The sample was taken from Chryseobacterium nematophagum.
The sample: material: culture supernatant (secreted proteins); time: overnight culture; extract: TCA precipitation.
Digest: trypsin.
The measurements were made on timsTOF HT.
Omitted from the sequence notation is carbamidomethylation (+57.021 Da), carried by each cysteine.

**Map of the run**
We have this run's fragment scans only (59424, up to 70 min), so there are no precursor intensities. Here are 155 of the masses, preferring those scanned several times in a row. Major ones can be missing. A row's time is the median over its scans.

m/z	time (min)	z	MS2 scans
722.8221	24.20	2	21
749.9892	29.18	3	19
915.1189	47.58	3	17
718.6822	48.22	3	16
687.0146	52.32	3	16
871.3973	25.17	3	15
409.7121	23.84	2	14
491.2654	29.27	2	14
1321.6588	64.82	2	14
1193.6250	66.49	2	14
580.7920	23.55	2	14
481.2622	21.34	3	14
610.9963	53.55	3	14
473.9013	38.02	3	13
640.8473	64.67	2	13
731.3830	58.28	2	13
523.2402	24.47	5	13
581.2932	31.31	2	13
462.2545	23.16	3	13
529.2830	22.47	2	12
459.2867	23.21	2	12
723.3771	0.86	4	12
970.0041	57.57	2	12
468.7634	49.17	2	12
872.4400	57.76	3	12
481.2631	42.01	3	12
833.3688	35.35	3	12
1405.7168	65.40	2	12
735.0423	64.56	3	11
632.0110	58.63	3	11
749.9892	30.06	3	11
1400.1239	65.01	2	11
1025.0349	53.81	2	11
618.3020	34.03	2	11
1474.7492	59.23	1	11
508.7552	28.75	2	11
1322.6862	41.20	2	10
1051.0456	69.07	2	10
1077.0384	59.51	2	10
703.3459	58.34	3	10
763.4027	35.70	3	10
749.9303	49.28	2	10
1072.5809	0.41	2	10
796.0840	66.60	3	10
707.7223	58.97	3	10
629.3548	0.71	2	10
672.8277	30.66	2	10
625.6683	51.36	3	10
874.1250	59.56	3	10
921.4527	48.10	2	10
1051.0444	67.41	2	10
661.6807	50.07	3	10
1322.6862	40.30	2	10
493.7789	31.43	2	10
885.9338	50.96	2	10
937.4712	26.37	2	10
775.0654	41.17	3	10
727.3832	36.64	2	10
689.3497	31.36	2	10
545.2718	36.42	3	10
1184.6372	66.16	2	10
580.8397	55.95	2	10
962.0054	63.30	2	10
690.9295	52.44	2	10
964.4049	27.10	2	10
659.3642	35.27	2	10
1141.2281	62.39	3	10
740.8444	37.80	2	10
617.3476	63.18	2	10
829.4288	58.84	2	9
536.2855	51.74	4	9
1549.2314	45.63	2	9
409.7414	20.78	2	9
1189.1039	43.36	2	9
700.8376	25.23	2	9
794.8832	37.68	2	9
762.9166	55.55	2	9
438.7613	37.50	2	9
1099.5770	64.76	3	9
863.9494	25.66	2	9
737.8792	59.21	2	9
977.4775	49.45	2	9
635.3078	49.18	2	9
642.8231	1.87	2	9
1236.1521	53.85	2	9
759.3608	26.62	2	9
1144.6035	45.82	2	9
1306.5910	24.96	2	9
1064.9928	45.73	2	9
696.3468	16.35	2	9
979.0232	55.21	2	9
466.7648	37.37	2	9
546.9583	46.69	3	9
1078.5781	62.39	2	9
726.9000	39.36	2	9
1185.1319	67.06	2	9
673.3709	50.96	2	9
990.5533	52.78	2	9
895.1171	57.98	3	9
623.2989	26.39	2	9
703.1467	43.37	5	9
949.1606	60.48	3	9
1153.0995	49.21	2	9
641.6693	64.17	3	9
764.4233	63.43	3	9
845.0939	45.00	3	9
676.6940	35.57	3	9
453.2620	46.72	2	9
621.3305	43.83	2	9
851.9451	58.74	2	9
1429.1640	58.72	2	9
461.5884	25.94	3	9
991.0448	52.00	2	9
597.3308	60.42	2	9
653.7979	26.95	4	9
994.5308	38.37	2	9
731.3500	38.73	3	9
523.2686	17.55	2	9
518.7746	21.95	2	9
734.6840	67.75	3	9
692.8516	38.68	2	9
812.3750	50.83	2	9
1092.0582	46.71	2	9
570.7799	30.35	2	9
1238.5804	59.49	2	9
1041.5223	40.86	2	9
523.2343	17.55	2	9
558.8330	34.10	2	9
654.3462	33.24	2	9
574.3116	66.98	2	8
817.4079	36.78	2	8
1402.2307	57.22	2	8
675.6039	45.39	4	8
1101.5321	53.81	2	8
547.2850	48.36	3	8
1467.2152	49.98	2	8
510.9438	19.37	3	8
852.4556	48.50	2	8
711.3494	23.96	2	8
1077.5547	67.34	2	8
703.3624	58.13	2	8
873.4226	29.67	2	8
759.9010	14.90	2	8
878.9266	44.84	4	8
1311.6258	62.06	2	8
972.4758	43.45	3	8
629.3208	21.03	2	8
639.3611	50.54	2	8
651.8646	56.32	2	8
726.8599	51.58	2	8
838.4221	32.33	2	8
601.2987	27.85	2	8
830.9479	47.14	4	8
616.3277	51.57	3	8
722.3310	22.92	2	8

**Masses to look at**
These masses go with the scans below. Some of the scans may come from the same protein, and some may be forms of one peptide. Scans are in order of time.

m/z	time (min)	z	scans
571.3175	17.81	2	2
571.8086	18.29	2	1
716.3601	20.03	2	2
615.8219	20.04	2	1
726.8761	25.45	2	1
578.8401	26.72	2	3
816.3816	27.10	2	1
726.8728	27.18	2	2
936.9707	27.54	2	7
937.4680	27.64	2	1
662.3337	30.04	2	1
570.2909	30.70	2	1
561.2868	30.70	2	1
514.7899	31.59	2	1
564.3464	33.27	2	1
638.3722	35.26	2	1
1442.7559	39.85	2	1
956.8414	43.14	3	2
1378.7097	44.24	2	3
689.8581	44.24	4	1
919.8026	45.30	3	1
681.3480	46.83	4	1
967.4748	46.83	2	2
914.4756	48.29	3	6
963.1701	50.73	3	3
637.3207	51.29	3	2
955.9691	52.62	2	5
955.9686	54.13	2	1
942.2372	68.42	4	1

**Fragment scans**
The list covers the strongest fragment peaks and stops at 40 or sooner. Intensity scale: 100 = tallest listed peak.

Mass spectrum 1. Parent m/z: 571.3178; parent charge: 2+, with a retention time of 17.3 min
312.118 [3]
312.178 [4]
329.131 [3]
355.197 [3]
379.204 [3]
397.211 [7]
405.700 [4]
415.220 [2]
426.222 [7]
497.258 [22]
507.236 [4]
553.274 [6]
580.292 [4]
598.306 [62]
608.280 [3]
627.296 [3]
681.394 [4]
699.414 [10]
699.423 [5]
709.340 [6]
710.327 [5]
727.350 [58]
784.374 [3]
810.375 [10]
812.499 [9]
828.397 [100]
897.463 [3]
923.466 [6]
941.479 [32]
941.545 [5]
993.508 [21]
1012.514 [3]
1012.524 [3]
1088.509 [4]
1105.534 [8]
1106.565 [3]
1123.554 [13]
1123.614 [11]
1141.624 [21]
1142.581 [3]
Putative peptide: EAELQAKQPK
Chance of being right: 0.90
Also possible: nothing close
Annotated peaks: [(312.12, "b(3)-18"), (355.20, "y(3)-17"), (699.41, "y(6)"), (812.50, "y(7)"), (941.55, "y(8)"), (1141.62, "precursor")]
Looks chimeric with: EALTQTANHR/2 at m/z 570.79, with y(2) 312.18, b(4) 415.22, y(3) 426.22, y(4) 497.26, y(5) 598.31

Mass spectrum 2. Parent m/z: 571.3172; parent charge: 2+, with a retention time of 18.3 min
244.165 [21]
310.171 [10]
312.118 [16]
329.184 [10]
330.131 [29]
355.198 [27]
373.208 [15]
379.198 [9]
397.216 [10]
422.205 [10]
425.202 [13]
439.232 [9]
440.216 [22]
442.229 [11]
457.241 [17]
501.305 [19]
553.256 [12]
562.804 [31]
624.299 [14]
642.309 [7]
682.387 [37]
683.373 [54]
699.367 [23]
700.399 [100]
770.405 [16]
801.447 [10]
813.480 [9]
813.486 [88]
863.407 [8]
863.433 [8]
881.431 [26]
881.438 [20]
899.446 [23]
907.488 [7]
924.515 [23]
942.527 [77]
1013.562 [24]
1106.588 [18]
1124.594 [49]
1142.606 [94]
Putative peptide: EAELQAKQPK
Chance of being right: 0.90
Also possible: nothing close
Annotated peaks: [(244.17, "y(2)"), (312.12, "b(3)-18"), (330.13, "b(3)"), (355.20, "y(3)-17"), (425.20, "b(4)-18"), (442.23, "internal-AELQ"), (553.26, "b(5)-18"), (562.80, "precursor-17^2"), (624.30, "b(6)-18"), (642.31, "b(6)"), (682.39, "y(6)-17"), (770.41, "b(7)"), (881.44, "b(8)-17"), (924.52, "y(8)-17")]

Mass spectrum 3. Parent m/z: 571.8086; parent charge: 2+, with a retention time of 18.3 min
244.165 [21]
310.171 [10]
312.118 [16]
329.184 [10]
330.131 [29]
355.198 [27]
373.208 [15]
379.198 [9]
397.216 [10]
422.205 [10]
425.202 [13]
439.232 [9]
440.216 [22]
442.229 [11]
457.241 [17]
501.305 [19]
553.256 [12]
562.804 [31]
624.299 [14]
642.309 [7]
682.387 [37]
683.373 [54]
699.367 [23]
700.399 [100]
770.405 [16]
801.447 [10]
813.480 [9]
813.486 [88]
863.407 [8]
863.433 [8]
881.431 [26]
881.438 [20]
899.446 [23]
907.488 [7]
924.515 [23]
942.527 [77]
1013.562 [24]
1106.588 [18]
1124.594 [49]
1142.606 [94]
Against scan 1, the neutral mass is about 0.98 Da heavier. Moved by the same mass: that scan's y(6) to 700.40, y(7) to 813.48, y(8) to 942.53.
Putative peptide: EAELQAKQ(+0.98)PK
Chance of being right: 0.99
Also possible: nothing close
Annotated peaks: [(244.17, "y(2)"), (312.12, "b(3)-18"), (329.18, "internal-AKQ(+0.98)"), (330.13, "b(3)"), (355.20, "y(3)-18"), (373.21, "y(3)"), (425.20, "b(4)-18"), (442.23, "internal-AELQ"), (457.24, "internal-QAKQ(+0.98)"), (501.31, "y(4)"), (553.26, "b(5)-18"), (562.80, "precursor-18^2"), (624.30, "b(6)-18"), (642.31, "b(6)"), (683.37, "y(6)-17"), (700.40, "y(6)"), (770.41, "b(7)"), (813.48, "y(7)"), (881.44, "b(8)-18"), (899.45, "b(8)"), (924.52, "y(8)-18"), (942.53, "y(8)"), (1013.56, "y(9)"), (1142.61, "precursor")]

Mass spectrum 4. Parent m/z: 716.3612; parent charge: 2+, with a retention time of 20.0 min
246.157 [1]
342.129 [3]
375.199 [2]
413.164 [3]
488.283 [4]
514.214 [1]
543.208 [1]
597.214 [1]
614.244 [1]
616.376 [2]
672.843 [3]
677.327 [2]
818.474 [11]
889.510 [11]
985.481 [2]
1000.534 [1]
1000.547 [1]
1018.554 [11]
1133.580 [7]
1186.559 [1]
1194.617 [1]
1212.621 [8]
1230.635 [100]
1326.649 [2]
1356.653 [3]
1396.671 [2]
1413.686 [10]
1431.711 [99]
Putative peptide: SNPDEATTKIEAR
Chance of being right: 0.99
Also possible: nothing close
Annotated peaks: [(246.16, "y(2)"), (342.13, "internal-PDE"), (375.20, "y(3)"), (413.16, "internal-PDEA"), (488.28, "y(4)"), (514.21, "internal-PDEAT"), (543.21, "b(5)"), (597.21, "b(6)-17"), (614.24, "b(6)"), (616.38, "y(5)"), (672.84, "y(12)^2"), (818.47, "y(7)"), (889.51, "y(8)"), (1000.55, "y(9)-18"), (1018.55, "y(9)"), (1133.58, "y(10)"), (1186.56, "b(11)"), (1212.62, "y(11)-18"), (1230.64, "y(11)"), (1431.71, "precursor")]

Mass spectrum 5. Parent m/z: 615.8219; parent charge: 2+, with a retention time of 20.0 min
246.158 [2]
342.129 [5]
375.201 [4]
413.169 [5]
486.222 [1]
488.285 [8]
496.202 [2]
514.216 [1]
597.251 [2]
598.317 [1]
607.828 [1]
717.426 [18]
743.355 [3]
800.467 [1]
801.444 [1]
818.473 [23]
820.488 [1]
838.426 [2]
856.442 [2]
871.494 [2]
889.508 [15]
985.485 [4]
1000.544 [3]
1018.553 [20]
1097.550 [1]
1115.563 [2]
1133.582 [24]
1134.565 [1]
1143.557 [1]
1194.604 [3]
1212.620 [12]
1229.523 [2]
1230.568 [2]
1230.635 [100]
Relative to scan 4, the neutral mass is about 201.08 Da lighter. Recurring here: that scan's y(2), y(3), y(4), y(7), y(8), y(9) and y(10). Shifted by that mass: scan 4's b(5) to 342.13 (b(3) here), b(6) to 413.17 (b(4) here), b(11) to 985.49 (b(9) here).
Putative peptide: PDEATTKIEAR
Chance of being right: 0.99
Also possible: nothing close
Annotated peaks: [(246.16, "y(2)"), (342.13, "b(3)"), (375.20, "y(3)"), (413.17, "b(4)"), (486.22, "a(5)"), (488.29, "y(4)"), (496.20, "b(5)-18"), (514.22, "b(5)"), (597.25, "b(6)-18"), (717.43, "y(6)"), (743.36, "b(7)"), (800.47, "y(7)-18"), (801.44, "y(7)-17"), (818.47, "y(7)"), (838.43, "b(8)-18"), (856.44, "b(8)"), (871.49, "y(8)-18"), (889.51, "y(8)"), (985.49, "b(9)"), (1000.54, "y(9)-18"), (1018.55, "y(9)"), (1115.56, "y(10)-18"), (1133.58, "y(10)"), (1230.64, "precursor")]

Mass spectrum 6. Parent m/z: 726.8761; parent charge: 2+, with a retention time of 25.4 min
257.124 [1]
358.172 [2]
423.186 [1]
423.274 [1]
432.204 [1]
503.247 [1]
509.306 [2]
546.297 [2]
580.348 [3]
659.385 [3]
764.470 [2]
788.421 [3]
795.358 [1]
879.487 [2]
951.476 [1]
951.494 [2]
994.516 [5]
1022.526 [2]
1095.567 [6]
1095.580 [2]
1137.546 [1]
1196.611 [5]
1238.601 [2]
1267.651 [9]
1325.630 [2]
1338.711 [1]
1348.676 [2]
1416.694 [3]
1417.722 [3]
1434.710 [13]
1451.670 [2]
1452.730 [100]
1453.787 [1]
Putative peptide: NAATTN(+0.98)DAIASFKK
Chance of being right: 0.99
Also possible: nothing close
Annotated peaks: [(257.12, "b(3)"), (358.17, "b(4)"), (509.31, "y(4)"), (580.35, "y(5)"), (764.47, "y(7)"), (879.49, "y(8)"), (994.52, "y(9)"), (1095.57, "y(10)"), (1196.61, "y(11)"), (1267.65, "y(12)"), (1338.71, "y(13)"), (1452.73, "precursor")]

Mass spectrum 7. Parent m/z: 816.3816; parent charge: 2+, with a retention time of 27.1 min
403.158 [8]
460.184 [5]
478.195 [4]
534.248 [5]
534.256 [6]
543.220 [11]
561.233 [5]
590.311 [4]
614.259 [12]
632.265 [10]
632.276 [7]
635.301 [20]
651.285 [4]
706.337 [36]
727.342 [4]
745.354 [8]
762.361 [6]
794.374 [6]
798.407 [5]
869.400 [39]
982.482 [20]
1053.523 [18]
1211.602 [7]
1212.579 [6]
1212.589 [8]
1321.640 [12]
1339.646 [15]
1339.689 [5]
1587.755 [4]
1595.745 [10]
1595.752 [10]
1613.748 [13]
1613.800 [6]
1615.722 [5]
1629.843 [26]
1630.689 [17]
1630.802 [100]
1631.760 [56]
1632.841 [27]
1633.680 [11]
Putative peptide: EYQGTALYATGNTDK
Chance of being right: 0.99
Also possible: nothing close
Annotated peaks: [(403.16, "b(3)-18"), (460.18, "b(4)-18"), (478.20, "b(4)"), (534.26, "y(5)"), (561.23, "b(5)-18"), (632.27, "b(6)-18"), (635.30, "y(6)"), (706.34, "y(7)"), (745.35, "b(7)-18"), (869.40, "y(8)"), (982.48, "y(9)"), (1053.52, "y(10)"), (1211.60, "y(12)"), (1321.64, "y(13)-18"), (1339.65, "y(13)"), (1631.76, "precursor")]

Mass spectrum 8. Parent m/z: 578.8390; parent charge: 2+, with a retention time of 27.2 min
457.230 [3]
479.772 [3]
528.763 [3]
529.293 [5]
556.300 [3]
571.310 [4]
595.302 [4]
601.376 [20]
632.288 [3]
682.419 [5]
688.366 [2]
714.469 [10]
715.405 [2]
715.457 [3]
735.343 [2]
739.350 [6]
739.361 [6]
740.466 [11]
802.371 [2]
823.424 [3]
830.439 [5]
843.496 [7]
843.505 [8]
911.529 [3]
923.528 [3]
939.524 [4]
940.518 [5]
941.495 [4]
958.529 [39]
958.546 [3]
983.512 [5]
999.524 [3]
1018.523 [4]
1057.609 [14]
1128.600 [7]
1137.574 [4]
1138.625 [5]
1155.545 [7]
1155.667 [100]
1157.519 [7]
Putative peptide: VVDEINALRK
Chance of being right: 0.99
Also possible: nothing close
Annotated peaks: [(457.23, "internal-VDEI"), (479.77, "y(8)^2"), (556.30, "b(5)"), (601.38, "y(5)"), (714.47, "y(6)"), (843.51, "y(7)"), (940.52, "y(8)-18"), (941.50, "y(8)-17"), (958.53, "y(8)"), (1057.61, "y(9)")]

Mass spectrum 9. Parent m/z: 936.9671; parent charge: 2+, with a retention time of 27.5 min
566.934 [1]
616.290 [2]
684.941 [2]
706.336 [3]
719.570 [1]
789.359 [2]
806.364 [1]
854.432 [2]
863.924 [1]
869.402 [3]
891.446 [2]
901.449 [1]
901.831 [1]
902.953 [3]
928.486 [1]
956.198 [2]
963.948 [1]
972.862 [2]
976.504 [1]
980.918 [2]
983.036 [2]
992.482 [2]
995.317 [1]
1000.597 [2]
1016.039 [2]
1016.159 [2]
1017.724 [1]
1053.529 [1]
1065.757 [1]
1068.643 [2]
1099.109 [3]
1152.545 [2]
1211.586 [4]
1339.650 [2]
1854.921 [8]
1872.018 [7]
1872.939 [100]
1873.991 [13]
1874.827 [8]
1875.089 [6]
Compared with scan 7, the neutral mass is about 241.17 Da heavier. The peaks in common include scan 7's y(7), y(8), y(10), y(12) and y(13).
Putative peptide: LKEYQGTALYATGNTDK
Chance of being right: 0.90
Also possible: nothing close
Annotated peaks: [(706.34, "y(7)"), (863.92, "b(16)^2"), (869.40, "y(8)"), (891.45, "b(8)"), (1053.53, "y(10)"), (1211.59, "y(12)"), (1339.65, "y(13)"), (1872.94, "precursor")]

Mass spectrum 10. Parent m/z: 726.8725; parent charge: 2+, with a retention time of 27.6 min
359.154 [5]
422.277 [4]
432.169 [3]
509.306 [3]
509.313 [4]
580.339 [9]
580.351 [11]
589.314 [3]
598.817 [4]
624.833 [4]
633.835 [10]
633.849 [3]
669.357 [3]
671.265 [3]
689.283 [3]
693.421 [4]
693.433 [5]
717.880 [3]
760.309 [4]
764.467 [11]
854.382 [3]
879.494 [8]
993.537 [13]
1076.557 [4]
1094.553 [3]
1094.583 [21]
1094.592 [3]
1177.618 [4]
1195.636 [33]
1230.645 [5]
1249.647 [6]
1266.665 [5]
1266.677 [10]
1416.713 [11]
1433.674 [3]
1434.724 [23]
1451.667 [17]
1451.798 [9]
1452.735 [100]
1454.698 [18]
The same precursor as scan 6, but 2 min later. A modification may sit on another residue here, which would move the fragments between the two sites. The peaks in common include scan 6's y(4), y(5), y(7) and y(8).
Putative peptide: N(+0.98)AATTNDAIASFKK
Chance of being right: 0.99
Also possible: nothing close
Annotated peaks: [(359.15, "b(4)"), (422.28, "y(3)"), (509.31, "y(4)"), (580.35, "y(5)"), (589.31, "y(11)-18^2"), (624.83, "y(12)-18^2"), (633.84, "y(12)^2"), (669.36, "y(13)^2"), (671.27, "b(7)-18"), (689.28, "b(7)"), (693.43, "y(6)"), (760.31, "b(8)"), (764.47, "y(7)"), (879.49, "y(8)"), (993.54, "y(9)"), (1076.56, "y(10)-18"), (1094.58, "y(10)"), (1177.62, "y(11)-18"), (1195.64, "y(11)"), (1249.65, "y(12)-17"), (1266.67, "y(12)"), (1452.74, "precursor")]

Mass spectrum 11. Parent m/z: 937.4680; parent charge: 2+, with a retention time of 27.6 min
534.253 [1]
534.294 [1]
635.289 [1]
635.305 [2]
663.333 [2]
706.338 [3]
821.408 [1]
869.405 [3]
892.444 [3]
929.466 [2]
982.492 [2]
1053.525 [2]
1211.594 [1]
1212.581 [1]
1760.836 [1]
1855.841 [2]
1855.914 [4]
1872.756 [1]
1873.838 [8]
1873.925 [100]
Putative peptide: LKEYQGTALYATGNTDK selected as M+1
Chance of being right: 0.90
Also possible: nothing close
Annotated peaks: [(534.25, "y(5)"), (534.29, "b(4)"), (635.31, "y(6)"), (706.34, "y(7)"), (869.41, "y(8)"), (982.49, "y(9)"), (1053.53, "y(10)"), (1211.59, "y(12)")]

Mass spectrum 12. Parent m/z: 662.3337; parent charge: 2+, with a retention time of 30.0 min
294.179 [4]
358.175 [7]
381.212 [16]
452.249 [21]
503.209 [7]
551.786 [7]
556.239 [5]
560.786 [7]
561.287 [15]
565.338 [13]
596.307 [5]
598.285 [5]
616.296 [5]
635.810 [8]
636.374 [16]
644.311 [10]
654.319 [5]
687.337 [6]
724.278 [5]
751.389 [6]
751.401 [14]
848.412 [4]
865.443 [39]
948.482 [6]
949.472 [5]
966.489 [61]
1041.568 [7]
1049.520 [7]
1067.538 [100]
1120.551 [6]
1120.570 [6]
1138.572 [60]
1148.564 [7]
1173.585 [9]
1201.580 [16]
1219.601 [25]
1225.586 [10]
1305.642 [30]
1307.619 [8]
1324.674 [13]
Compared with scan 6, this peptide measures about 129.08 Da lighter. The peaks in common include scan 6's b(4). Moved by the same mass: that scan's y(9) to 865.44 (y(8) here), y(10) to 966.49 (y(9) here), y(11) to 1067.54 (y(10) here), y(12) to 1138.57 (y(11) here).
Putative peptide: NAATTNDAIASFK
Chance of being right: 0.99
Also possible: nothing close
Annotated peaks: [(294.18, "y(2)"), (358.18, "b(4)"), (381.21, "y(3)"), (452.25, "y(4)"), (556.24, "b(6)-17"), (560.79, "y(11)-18^2"), (561.29, "y(11)-17^2"), (565.34, "y(5)"), (596.31, "y(12)-18^2"), (636.37, "y(6)"), (751.40, "y(7)"), (848.41, "y(8)-17"), (865.44, "y(8)"), (948.48, "y(9)-18"), (949.47, "y(9)-17"), (966.49, "y(9)"), (1049.52, "y(10)-18"), (1067.54, "y(10)"), (1120.57, "y(11)-18"), (1138.57, "y(11)")]

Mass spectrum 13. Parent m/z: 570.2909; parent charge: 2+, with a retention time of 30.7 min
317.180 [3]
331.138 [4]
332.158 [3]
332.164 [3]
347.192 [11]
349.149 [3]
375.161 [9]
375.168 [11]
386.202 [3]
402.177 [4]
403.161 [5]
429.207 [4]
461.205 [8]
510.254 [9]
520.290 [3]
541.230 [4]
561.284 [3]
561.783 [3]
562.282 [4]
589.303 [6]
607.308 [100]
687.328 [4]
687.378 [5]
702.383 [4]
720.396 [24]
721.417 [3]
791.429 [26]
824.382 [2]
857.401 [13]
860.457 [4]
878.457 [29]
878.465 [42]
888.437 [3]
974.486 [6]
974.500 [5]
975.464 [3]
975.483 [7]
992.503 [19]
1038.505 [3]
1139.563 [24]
Putative peptide: FNSALPYAEK
Chance of being right: 0.99
Also possible: nothing close
Annotated peaks: [(331.14, "b(3)-18"), (332.16, "internal-PYA"), (347.19, "y(3)"), (349.15, "b(3)"), (386.20, "internal-NSAL"), (402.18, "b(4)-18"), (403.16, "b(4)-17"), (461.21, "internal-PYAE"), (510.25, "y(4)"), (561.28, "precursor-18^2"), (561.78, "precursor-18^2 iso1"), (562.28, "precursor-18^2 iso2"), (589.30, "y(5)-18"), (607.31, "y(5)"), (702.38, "y(6)-18"), (720.40, "y(6)"), (791.43, "y(7)"), (860.46, "y(8)-18"), (878.47, "y(8)"), (974.50, "y(9)-18"), (975.46, "b(9)-18"), (975.48, "y(9)-17"), (992.50, "y(9)")]

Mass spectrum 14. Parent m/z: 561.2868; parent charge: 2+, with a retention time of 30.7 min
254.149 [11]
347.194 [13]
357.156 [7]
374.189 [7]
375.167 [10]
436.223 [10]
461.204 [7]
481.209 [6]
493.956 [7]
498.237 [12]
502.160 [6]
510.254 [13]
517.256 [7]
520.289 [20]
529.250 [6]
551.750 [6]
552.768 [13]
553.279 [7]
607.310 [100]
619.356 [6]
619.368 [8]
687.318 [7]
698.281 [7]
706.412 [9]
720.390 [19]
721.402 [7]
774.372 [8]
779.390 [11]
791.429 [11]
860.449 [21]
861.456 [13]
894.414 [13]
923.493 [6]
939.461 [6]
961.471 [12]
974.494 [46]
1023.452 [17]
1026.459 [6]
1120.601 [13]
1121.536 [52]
Compared with scan 13, this peptide measures about 18.01 Da lighter. Recurring here: that scan's y(3), y(4), y(5), y(6) and y(7). Shifted by that mass: that scan's y(8) to 860.45, y(9) to 974.49.
Putative peptide: FNS(-18.01)ALPYAEK
Chance of being right: 0.90
Also possible: nothing close
Annotated peaks: [(254.15, "internal-S(-18.01)AL"), (347.19, "y(3)"), (461.20, "internal-PYAE"), (498.24, "b(5)-17"), (510.25, "y(4)"), (552.77, "precursor-17^2"), (607.31, "y(5)"), (720.39, "y(6)"), (791.43, "y(7)"), (860.45, "y(8)"), (861.46, "y(8) iso1"), (974.49, "y(9)")]

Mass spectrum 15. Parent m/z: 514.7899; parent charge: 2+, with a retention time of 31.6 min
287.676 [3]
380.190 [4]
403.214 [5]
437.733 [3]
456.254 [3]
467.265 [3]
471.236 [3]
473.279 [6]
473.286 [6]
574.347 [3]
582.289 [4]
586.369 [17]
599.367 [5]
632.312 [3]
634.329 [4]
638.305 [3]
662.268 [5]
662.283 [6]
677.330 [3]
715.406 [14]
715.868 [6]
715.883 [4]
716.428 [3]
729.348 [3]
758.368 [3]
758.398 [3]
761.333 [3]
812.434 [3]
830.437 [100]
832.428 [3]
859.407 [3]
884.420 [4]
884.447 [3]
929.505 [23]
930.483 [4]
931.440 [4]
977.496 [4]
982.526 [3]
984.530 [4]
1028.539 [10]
Relative to scan 8, this peptide measures about 128.10 Da lighter. Moved by the same mass: that scan's y(5) to 473.29 (y(4) here), y(6) to 586.37 (y(5) here), y(7) to 715.41 (y(6) here), y(8) to 830.44 (y(7) here), y(9) to 929.51 (y(8) here).
Putative peptide: VVDEINALR
Chance of being right: 0.99
Also possible: nothing close
Annotated peaks: [(456.25, "y(4)-17"), (473.29, "y(4)"), (586.37, "y(5)"), (715.41, "y(6)"), (812.43, "y(7)-18"), (830.44, "y(7)"), (929.51, "y(8)")]

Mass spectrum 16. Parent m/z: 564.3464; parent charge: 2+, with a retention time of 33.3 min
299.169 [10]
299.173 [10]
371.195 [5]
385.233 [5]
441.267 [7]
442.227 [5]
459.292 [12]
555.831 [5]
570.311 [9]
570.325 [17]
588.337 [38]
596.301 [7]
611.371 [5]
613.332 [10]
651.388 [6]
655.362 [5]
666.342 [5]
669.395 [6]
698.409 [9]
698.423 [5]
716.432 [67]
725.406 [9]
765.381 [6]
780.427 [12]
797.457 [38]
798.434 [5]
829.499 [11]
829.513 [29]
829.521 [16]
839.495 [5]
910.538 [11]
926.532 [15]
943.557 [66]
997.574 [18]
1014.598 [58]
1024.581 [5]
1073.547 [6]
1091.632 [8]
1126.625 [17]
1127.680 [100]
Putative peptide: LANLKEQLAK
Chance of being right: 0.99
Also possible: nothing close
Annotated peaks: [(299.17, "b(3)"), (371.20, "internal-EQL"), (459.29, "y(4)"), (555.83, "precursor-17^2"), (570.33, "y(5)-18"), (588.34, "y(5)"), (651.39, "b(6)-18"), (669.40, "b(6)"), (698.42, "y(6)-18"), (716.43, "y(6)"), (780.43, "b(7)-17"), (797.46, "b(7)"), (829.51, "y(7)"), (910.54, "b(8)"), (926.53, "y(8)-17"), (943.56, "y(8)"), (997.57, "y(9)-17"), (1014.60, "y(9)"), (1127.68, "precursor")]

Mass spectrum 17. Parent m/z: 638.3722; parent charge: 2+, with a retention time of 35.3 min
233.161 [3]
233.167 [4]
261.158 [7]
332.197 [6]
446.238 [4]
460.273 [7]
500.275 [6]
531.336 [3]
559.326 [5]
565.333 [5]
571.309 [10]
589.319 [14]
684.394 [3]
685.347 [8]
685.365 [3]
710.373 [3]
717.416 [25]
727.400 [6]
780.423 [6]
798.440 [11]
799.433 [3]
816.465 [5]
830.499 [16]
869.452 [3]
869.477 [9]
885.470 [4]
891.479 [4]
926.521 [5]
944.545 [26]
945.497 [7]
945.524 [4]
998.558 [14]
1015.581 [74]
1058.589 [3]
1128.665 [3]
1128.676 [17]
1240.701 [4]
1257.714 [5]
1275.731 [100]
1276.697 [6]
Putative peptide: FLANLKEQ(+0.98)LAK
Chance of being right: 0.99
Also possible: nothing close
Annotated peaks: [(233.17, "a(2)"), (261.16, "b(2)"), (332.20, "b(3)"), (446.24, "b(4)"), (460.27, "y(4)"), (500.28, "internal-LKEQ(+0.98)"), (559.33, "b(5)"), (571.31, "y(5)-18"), (589.32, "y(5)"), (717.42, "y(6)"), (798.44, "b(7)-18"), (799.43, "b(7)-17"), (816.47, "b(7)"), (830.50, "y(7)"), (926.52, "y(8)-18"), (944.55, "y(8)"), (945.50, "b(8)"), (998.56, "y(9)-17"), (1015.58, "y(9)"), (1058.59, "b(9)"), (1128.67, "y(10)"), (1275.73, "precursor")]

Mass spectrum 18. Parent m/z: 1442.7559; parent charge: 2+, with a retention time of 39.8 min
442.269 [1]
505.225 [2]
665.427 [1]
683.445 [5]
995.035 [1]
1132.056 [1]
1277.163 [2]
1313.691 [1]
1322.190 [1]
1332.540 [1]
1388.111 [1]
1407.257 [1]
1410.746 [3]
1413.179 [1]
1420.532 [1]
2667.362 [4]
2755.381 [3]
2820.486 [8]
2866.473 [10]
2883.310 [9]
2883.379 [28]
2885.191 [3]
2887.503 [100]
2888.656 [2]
Putative peptide: KAIELKPDM(+15.99)ANAHQNLVYTIIGDDAK
Chance of being right: 0.60
Also possible: nothing close
Annotated peaks: [(442.27, "b(4)"), (505.23, "y(5)"), (665.43, "b(6)-18"), (683.45, "b(6)"), (1410.75, "precursor-64^2"), (2667.36, "b(24)")]

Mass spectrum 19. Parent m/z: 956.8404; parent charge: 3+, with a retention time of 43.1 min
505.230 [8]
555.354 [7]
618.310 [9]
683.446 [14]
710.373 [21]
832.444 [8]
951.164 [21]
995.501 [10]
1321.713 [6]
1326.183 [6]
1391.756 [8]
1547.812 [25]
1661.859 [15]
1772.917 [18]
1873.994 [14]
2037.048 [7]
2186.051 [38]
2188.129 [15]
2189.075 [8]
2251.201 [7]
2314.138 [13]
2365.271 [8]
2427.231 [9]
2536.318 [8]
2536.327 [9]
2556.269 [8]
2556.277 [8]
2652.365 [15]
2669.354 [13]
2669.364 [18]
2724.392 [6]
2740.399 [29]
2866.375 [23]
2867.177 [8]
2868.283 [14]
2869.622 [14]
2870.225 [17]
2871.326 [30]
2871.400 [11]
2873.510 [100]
Putative peptide: KAIELKPDMANAHQNLVYTIIGDDAK
Chance of being right: 0.99
Also possible: nothing close
Annotated peaks: [(505.23, "y(5)"), (555.35, "b(5)"), (618.31, "y(6)"), (683.45, "b(6)"), (710.37, "b(13)^2"), (832.44, "y(8)"), (951.16, "precursor-17^3"), (995.50, "y(9)"), (1321.71, "y(12)"), (1326.18, "b(24)^2"), (1547.81, "b(14)"), (1661.86, "b(15)"), (1873.99, "b(17)"), (2037.05, "b(18)"), (2186.05, "y(20)"), (2251.20, "b(20)"), (2314.14, "y(21)"), (2427.23, "y(22)"), (2536.33, "b(23)"), (2556.28, "y(23)"), (2652.37, "y(24)-17"), (2669.36, "y(24)"), (2740.40, "y(25)")]

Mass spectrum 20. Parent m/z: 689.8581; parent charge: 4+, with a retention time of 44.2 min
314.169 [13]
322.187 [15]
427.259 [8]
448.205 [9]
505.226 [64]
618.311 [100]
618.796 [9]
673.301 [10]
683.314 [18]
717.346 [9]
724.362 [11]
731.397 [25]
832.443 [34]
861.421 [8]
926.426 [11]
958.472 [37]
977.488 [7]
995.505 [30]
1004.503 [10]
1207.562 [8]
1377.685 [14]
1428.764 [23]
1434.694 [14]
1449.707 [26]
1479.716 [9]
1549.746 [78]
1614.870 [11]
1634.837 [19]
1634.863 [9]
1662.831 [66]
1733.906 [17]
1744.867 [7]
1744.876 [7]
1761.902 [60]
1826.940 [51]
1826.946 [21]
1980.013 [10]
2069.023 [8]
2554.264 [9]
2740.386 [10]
Compared with scan 19, the neutral mass is about 112.10 Da lighter. The peaks in common include scan 19's y(5), y(6), y(8) and y(9). Shifted by that mass: scan 19's b(15) to 1549.75 (b(14) here), b(17) to 1761.90 (b(16) here).
Putative peptide: AIELKPDM(+15.99)ANAHQNLVYTIIGDDAK
Chance of being right: 0.90
Also possible: nothing close
Annotated peaks: [(314.17, "b(3)"), (427.26, "b(4)"), (448.21, "y(4)"), (505.23, "y(5)"), (618.31, "y(6)"), (731.40, "y(7)"), (832.44, "y(8)"), (977.49, "y(9)-18"), (995.51, "y(9)"), (1004.50, "b(18)-18^2"), (1549.75, "b(14)"), (1634.84, "a(15)"), (1662.83, "b(15)"), (1733.91, "a(16)"), (1744.87, "b(16)-17"), (1761.90, "b(16)"), (2554.26, "y(23)-18")]

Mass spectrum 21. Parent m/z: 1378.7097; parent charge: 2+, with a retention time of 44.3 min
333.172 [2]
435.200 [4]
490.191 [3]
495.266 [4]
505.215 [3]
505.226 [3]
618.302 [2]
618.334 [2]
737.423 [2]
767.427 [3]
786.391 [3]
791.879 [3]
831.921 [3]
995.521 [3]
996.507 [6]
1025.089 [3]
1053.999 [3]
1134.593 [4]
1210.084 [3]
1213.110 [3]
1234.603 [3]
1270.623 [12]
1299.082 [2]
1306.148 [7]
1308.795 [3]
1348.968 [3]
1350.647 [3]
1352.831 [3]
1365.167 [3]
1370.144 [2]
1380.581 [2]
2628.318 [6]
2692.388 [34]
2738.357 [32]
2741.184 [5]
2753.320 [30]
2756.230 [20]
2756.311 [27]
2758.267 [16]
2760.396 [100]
The same neutral mass as scan 20, at another charge and at about the same time. The peaks in common include that scan's y(5), y(6) and y(9).
Putative peptide: AIELKPDM(+15.99)ANAHQNLVYTIIGDDAK
Chance of being right: 0.90
Also possible: nothing close
Annotated peaks: [(333.17, "y(3)"), (505.23, "y(5)"), (618.30, "y(6)"), (767.43, "b(7)"), (831.92, "b(15)^2"), (995.52, "y(9)"), (1213.11, "y(22)-18^2")]

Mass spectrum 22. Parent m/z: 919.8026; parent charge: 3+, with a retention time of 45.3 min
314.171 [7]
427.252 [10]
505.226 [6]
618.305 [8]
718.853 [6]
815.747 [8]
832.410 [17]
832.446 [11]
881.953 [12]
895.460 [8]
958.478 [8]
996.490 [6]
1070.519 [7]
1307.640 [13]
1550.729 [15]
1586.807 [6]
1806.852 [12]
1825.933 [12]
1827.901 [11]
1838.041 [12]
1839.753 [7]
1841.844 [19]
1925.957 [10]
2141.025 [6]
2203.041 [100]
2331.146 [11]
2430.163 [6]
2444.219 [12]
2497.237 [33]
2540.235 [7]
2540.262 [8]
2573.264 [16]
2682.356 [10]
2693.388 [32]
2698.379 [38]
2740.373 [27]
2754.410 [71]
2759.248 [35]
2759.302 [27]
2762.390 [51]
Against scan 21, this peptide measures about 0.98 Da heavier. Shared peaks include that scan's y(5) and y(6). Moved by the same mass, divided by the ion's charge: scan 21's b(15)^2 to 832.41.
Putative peptide: AIELKPDM(+15.99)ANAHQ(+0.98)NLVYTIIGDDAK
Chance of being right: 0.80
Also possible: AIELKPDM(+15.99)ANAHQN(+0.98)LVYTIIGDDAK (0.10); AIELKPDM(+15.99)AN(+0.98)AHQNLVYTIIGDDAK (0.05)
The doubt is over which residue is modified.
Annotated peaks for the leading candidate: [(314.17, "b(3)"), (427.25, "b(4)"), (505.23, "y(5)"), (618.31, "y(6)"), (718.85, "b(13)^2"), (832.41, "b(15)^2"), (832.45, "y(8)"), (881.95, "b(16)^2"), (1307.64, "b(12)"), (1550.73, "b(14)"), (1825.93, "y(17)-18"), (1925.96, "b(17)"), (2203.04, "y(20)"), (2331.15, "y(21)"), (2444.22, "y(22)"), (2540.24, "b(23)"), (2573.26, "y(23)")]

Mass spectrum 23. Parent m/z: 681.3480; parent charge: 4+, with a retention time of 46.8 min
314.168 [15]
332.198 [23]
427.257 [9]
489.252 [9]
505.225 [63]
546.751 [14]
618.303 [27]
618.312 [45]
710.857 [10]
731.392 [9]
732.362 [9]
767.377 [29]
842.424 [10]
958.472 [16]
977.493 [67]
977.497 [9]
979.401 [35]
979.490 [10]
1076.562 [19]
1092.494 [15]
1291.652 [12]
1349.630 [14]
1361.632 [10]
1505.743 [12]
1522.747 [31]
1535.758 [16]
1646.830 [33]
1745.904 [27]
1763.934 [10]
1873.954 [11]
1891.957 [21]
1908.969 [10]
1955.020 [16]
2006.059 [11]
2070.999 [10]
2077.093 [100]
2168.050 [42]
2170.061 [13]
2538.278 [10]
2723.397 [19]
Against scan 20, this peptide measures about 34.04 Da lighter. The peaks in common include that scan's b(3), b(4), y(5), y(6) and y(7).
Putative peptide: AIELKPDMANAHQNLVYT(-18.01)IIGDDAK
Chance of being right: 0.90
Also possible: nothing close
Annotated peaks: [(314.17, "b(3)"), (427.26, "b(4)"), (489.25, "y(9)^2"), (505.23, "y(5)"), (618.31, "y(6)"), (731.39, "y(7)"), (767.38, "b(14)^2"), (977.49, "y(9)"), (1076.56, "y(10)"), (1291.65, "b(12)"), (1646.83, "b(15)"), (1745.90, "b(16)"), (1891.96, "b(17)-17"), (1908.97, "b(17)"), (2071.00, "y(19)"), (2168.05, "y(20)"), (2538.28, "y(23)")]

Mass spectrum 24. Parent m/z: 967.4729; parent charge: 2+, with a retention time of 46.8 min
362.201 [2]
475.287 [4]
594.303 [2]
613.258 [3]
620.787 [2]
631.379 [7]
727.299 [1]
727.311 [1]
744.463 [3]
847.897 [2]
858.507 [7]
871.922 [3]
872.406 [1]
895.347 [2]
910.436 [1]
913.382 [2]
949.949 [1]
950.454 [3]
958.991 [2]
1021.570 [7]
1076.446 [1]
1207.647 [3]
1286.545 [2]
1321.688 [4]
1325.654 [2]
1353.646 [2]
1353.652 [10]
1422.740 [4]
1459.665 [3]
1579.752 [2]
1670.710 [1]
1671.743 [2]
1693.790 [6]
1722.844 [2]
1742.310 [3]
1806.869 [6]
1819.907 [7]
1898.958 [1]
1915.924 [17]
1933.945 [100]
Putative peptide: NPNDATNWYNLGVLQSK
Chance of being right: 0.99
Also possible: nothing close
Annotated peaks: [(362.20, "y(3)"), (475.29, "y(4)"), (613.26, "b(6)"), (631.38, "y(6)"), (727.30, "b(7)"), (744.46, "y(7)"), (858.51, "y(8)"), (913.38, "b(8)"), (1021.57, "y(9)"), (1076.45, "b(9)"), (1207.65, "y(10)"), (1286.55, "b(11)-17"), (1321.69, "y(11)"), (1422.74, "y(12)"), (1459.67, "b(13)"), (1722.84, "y(15)"), (1819.91, "y(16)"), (1933.95, "precursor")]

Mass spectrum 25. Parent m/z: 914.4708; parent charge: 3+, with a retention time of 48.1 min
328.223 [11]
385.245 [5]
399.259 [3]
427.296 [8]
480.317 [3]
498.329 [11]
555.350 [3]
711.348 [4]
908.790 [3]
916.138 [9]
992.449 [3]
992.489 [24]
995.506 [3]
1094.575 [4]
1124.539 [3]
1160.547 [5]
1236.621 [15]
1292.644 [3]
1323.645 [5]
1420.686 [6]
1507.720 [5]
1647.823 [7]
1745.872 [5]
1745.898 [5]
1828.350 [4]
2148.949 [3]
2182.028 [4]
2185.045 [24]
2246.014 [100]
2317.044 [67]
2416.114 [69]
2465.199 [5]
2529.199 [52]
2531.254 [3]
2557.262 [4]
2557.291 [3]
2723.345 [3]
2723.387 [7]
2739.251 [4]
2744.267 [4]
Putative peptide: AIELKPDMAN(+0.98)AHQNLVYTIIGDDAK
Chance of being right: 0.50
Also possible: AIELKPDMANAHQ(+0.98)NLVYTIIGDDAK (0.20)
The doubt is over which residue is modified.
Annotated peaks for the leading candidate: [(555.35, "b(5)"), (908.79, "precursor-17^3"), (995.51, "y(9)"), (1094.58, "y(10)"), (1292.64, "b(12)"), (1420.69, "b(13)"), (1647.82, "b(15)"), (2557.26, "y(23)")]

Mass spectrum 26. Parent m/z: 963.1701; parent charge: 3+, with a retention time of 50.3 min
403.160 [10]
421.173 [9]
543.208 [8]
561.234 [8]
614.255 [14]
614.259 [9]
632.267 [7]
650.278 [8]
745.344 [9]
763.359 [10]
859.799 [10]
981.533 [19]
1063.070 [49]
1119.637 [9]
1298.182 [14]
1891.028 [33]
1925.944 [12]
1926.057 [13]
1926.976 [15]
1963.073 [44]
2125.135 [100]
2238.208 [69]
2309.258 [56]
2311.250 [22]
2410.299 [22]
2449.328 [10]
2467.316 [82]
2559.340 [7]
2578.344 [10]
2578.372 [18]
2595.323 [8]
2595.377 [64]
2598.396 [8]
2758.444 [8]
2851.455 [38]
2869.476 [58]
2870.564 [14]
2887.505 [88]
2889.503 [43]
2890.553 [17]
Relative to scan 7, the neutral mass is about 1255.74 Da heavier. Moved by the same mass: scan 7's y(6) to 1891.03 (y(17) here), y(8) to 2125.14 (y(19) here), y(9) to 2238.21 (y(20) here), y(10) to 2309.26 (y(21) here), y(12) to 2467.32 (y(23) here).
Putative peptide: EYQGTALYATGNTDKFLANLKEQLAK
Chance of being right: 0.90
Also possible: nothing close
Annotated peaks: [(403.16, "b(3)-18"), (421.17, "b(3)"), (561.23, "b(5)-18"), (632.27, "b(6)-18"), (650.28, "b(6)"), (745.34, "b(7)-18"), (763.36, "b(7)"), (981.53, "y(18)^2"), (1063.07, "y(19)^2"), (1298.18, "y(24)^2"), (1891.03, "y(17)"), (2125.14, "y(19)"), (2238.21, "y(20)"), (2309.26, "y(21)"), (2410.30, "y(22)"), (2449.33, "y(23)-18"), (2467.32, "y(23)"), (2578.34, "y(24)-17"), (2595.38, "y(24)"), (2758.44, "y(25)")]

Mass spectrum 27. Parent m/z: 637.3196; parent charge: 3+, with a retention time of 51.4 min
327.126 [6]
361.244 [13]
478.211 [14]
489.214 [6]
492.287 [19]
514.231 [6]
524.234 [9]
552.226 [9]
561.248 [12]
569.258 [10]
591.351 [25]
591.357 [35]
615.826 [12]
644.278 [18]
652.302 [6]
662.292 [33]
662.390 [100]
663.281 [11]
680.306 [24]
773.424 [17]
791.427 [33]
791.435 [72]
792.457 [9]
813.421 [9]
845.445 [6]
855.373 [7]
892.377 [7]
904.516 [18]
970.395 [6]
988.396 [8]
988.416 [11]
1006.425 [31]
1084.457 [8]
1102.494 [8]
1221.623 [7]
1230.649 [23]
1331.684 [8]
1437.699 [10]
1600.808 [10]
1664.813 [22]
Putative peptide: WYQTTPDNLEAVMTLK
Chance of being right: 0.99
Also possible: nothing close
Annotated peaks: [(361.24, "y(3)"), (478.21, "b(3)"), (492.29, "y(4)"), (561.25, "b(4)-18"), (569.26, "internal-PDNLE"), (591.35, "y(5)"), (615.83, "y(11)^2"), (662.29, "b(5)-18"), (662.39, "y(6)"), (663.28, "b(5)-17"), (680.31, "b(5)"), (773.42, "y(7)-18"), (791.44, "y(7)"), (892.38, "b(7)"), (904.52, "y(8)"), (988.42, "b(8)-18"), (1006.43, "b(8)"), (1102.49, "b(9)-17"), (1230.65, "y(11)"), (1331.68, "y(12)")]

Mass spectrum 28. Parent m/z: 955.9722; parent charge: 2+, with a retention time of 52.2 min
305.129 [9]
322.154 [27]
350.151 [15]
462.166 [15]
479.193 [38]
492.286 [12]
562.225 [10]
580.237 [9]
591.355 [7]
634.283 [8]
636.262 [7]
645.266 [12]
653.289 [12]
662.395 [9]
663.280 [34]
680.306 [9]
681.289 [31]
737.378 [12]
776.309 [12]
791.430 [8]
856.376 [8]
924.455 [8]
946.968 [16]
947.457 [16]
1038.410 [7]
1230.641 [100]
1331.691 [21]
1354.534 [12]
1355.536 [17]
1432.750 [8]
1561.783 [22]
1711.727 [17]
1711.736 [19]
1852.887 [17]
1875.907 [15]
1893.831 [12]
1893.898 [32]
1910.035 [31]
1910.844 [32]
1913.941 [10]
Relative to scan 27, this peptide measures about 0.99 Da heavier. Recurring here: scan 27's y(4), y(5), y(6), y(7), y(11) and y(12). Moved by the same mass: scan 27's b(3) to 479.19, b(5) to 681.29.
Putative peptide: WYQ(+0.98)TTPDNLEAVMTLK
Chance of being right: 0.99
Also possible: nothing close
Annotated peaks: [(322.15, "a(2)"), (350.15, "b(2)"), (462.17, "b(3)-17"), (479.19, "b(3)"), (492.29, "y(4)"), (580.24, "b(4)"), (591.36, "y(5)"), (662.40, "y(6)"), (663.28, "b(5)-18"), (681.29, "b(5)"), (791.43, "y(7)"), (946.97, "precursor-18^2"), (947.46, "precursor-17^2"), (1230.64, "y(11)"), (1331.69, "y(12)"), (1432.75, "y(13)"), (1561.78, "y(14)")]

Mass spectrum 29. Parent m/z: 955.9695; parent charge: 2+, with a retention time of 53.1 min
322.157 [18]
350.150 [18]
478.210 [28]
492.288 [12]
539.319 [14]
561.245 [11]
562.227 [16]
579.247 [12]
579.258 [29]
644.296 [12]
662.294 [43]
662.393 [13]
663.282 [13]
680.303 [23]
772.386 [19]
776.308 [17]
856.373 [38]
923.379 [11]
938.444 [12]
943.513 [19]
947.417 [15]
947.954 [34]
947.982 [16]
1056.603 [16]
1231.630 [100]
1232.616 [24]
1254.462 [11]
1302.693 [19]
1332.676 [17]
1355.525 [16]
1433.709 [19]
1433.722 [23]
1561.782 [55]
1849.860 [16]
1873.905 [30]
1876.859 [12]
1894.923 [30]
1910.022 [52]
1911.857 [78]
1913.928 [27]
Same precursor as scan 28. A modification may sit on another residue here, which would move the fragments between the two sites. Recurring here: scan 28's b(2), y(4), y(6) and y(14).
Putative peptide: WYQTTPDN(+0.98)LEAVMTLK
Chance of being right: 0.85
Also possible: nothing close
Annotated peaks: [(322.16, "a(2)"), (350.15, "b(2)"), (478.21, "b(3)"), (492.29, "y(4)"), (561.25, "b(4)-18"), (562.23, "b(4)-17"), (579.26, "b(4)"), (662.29, "b(5)-18"), (662.39, "y(6)"), (663.28, "b(5)-17"), (680.30, "b(5)"), (772.39, "y(14)-18^2"), (1231.63, "y(11)"), (1332.68, "y(12)"), (1433.72, "y(13)"), (1561.78, "y(14)")]

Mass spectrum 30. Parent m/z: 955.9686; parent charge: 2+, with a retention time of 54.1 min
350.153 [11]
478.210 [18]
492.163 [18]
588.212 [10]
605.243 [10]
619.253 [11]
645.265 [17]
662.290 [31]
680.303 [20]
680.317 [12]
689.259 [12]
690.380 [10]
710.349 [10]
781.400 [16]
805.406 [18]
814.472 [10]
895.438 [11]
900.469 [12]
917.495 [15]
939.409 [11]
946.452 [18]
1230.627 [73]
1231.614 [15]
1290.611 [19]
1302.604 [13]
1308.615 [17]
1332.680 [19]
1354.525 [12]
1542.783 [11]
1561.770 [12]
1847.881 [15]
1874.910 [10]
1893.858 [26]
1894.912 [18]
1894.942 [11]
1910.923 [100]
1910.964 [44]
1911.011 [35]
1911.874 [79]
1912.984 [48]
The same precursor as scan 29. Recurring here: scan 29's b(2), b(3), b(5), y(11), y(12) and y(14).
Putative peptide: WYQTTPDN(+0.98)LEAVMTLK
Chance of being right: 0.50
Also possible: nothing close
Annotated peaks: [(350.15, "b(2)"), (478.21, "b(3)"), (662.29, "b(5)-18"), (680.30, "b(5)"), (781.40, "y(14)^2"), (1231.61, "y(11)"), (1332.68, "y(12)"), (1561.77, "y(14)"), (1910.92, "precursor")]

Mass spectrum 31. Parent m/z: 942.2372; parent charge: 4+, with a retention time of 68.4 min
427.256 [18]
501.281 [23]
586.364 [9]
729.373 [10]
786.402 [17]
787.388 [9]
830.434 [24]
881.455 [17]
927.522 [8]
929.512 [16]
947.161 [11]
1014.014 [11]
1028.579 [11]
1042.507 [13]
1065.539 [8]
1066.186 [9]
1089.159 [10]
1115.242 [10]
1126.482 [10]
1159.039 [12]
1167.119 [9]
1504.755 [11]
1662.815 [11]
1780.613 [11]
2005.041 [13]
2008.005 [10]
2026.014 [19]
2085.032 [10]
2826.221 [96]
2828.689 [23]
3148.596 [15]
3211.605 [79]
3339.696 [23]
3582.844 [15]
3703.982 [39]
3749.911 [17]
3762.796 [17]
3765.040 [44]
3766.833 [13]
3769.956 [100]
Compared with scan 20, this peptide measures about 1009.52 Da heavier. Recurring here: scan 20's b(4) and b(15). Moved by the same mass: scan 20's y(9) to 2005.04 (y(18) here).
Putative peptide: AIELKPDM(+15.99)ANAHQNLVYTIIGDDAKVVDEINALR
Chance of being right: 0.90
Also possible: nothing close
Annotated peaks: [(427.26, "b(4)"), (586.36, "y(5)"), (729.37, "y(13)^2"), (830.43, "y(7)"), (881.46, "b(16)^2"), (929.51, "y(8)"), (1028.58, "y(9)"), (1662.82, "b(15)"), (2005.04, "y(18)"), (2008.01, "b(18)-18"), (2026.01, "b(18)"), (3211.61, "y(29)"), (3339.70, "y(30)")]

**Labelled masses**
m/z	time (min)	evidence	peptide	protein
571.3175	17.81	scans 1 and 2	EAELQAKQPK	Uncharacterized protein (A0A3M7L8K2)
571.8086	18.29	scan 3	EAELQAKQ(+0.98)PK	Uncharacterized protein (A0A3M7L8K2)
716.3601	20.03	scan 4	SNPDEATTKIEAR	Uncharacterized protein (A0A3M7L8K2)
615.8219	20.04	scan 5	PDEATTKIEAR	Uncharacterized protein (A0A3M7L8K2)
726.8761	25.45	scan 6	NAATTN(+0.98)DAIASFKK	Uncharacterized protein (A0A3M7L8K2)
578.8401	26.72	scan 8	VVDEINALRK	Uncharacterized protein (A0A3M7L8K2)
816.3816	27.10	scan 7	EYQGTALYATGNTDK	Uncharacterized protein (A0A3M7L8K2)
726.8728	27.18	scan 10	N(+0.98)AATTNDAIASFKK	Uncharacterized protein (A0A3M7L8K2)
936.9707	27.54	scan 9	LKEYQGTALYATGNTDK	Uncharacterized protein (A0A3M7L8K2)
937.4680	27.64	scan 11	LKEYQGTALYATGNTDK selected as M+1	Uncharacterized protein (A0A3M7L8K2)
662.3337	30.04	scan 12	NAATTNDAIASFK	Uncharacterized protein (A0A3M7L8K2)
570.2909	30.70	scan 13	FNSALPYAEK	Uncharacterized protein (A0A3M7L8K2)
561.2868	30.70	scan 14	FNS(-18.01)ALPYAEK	Uncharacterized protein (A0A3M7L8K2)
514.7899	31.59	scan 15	VVDEINALR	Uncharacterized protein (A0A3M7L8K2)
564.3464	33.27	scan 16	LANLKEQLAK	Uncharacterized protein (A0A3M7L8K2)
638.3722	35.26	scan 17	FLANLKEQ(+0.98)LAK	Uncharacterized protein (A0A3M7L8K2)
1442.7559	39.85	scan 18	KAIELKPDM(+15.99)ANAHQNLVYTIIGDDAK (uncertain)	Uncharacterized protein (A0A3M7L8K2), if the peptide is right
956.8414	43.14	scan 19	KAIELKPDMANAHQNLVYTIIGDDAK	Uncharacterized protein (A0A3M7L8K2)
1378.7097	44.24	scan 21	AIELKPDM(+15.99)ANAHQNLVYTIIGDDAK	Uncharacterized protein (A0A3M7L8K2)
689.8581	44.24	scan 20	AIELKPDM(+15.99)ANAHQNLVYTIIGDDAK	Uncharacterized protein (A0A3M7L8K2)
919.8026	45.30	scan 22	AIELKPDM(+15.99)ANAHQ(+0.98)NLVYTIIGDDAK (site uncertain)	Uncharacterized protein (A0A3M7L8K2)
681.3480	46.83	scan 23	AIELKPDMANAHQNLVYT(-18.01)IIGDDAK	Uncharacterized protein (A0A3M7L8K2)
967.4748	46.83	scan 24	NPNDATNWYNLGVLQSK	Uncharacterized protein (A0A3M7L8K2)
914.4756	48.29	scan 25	AIELKPDMAN(+0.98)AHQNLVYTIIGDDAK (uncertain)	Uncharacterized protein (A0A3M7L8K2), if the peptide is right
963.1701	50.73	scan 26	EYQGTALYATGNTDKFLANLKEQLAK	Uncharacterized protein (A0A3M7L8K2)
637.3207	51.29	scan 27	WYQTTPDNLEAVMTLK	Uncharacterized protein (A0A3M7L8K2)
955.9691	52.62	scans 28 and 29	WYQ(+0.98)TTPDNLEAVMTLK	Uncharacterized protein (A0A3M7L8K2)
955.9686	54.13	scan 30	WYQTTPDN(+0.98)LEAVMTLK (uncertain)	Uncharacterized protein (A0A3M7L8K2), if the peptide is right
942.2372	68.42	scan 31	AIELKPDM(+15.99)ANAHQNLVYTIIGDDAKVVDEINALR	Uncharacterized protein (A0A3M7L8K2)

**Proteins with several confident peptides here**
- Scans 1, 2, 3, 4, 5, 6, 7, 8, 9, 10, 11, 12, 13, 14, 15, 16, 17, 19, 20, 21, 22, 23, 24, 26, 27, 28, 29 and 31: 18 peptides of Uncharacterized protein (D1632_11715, A0A3M7L8K2). These scans cover residues 180-286, 290-315 and 334-343 of its 343 residues. Scans 18, 25 and 30 may belong here too.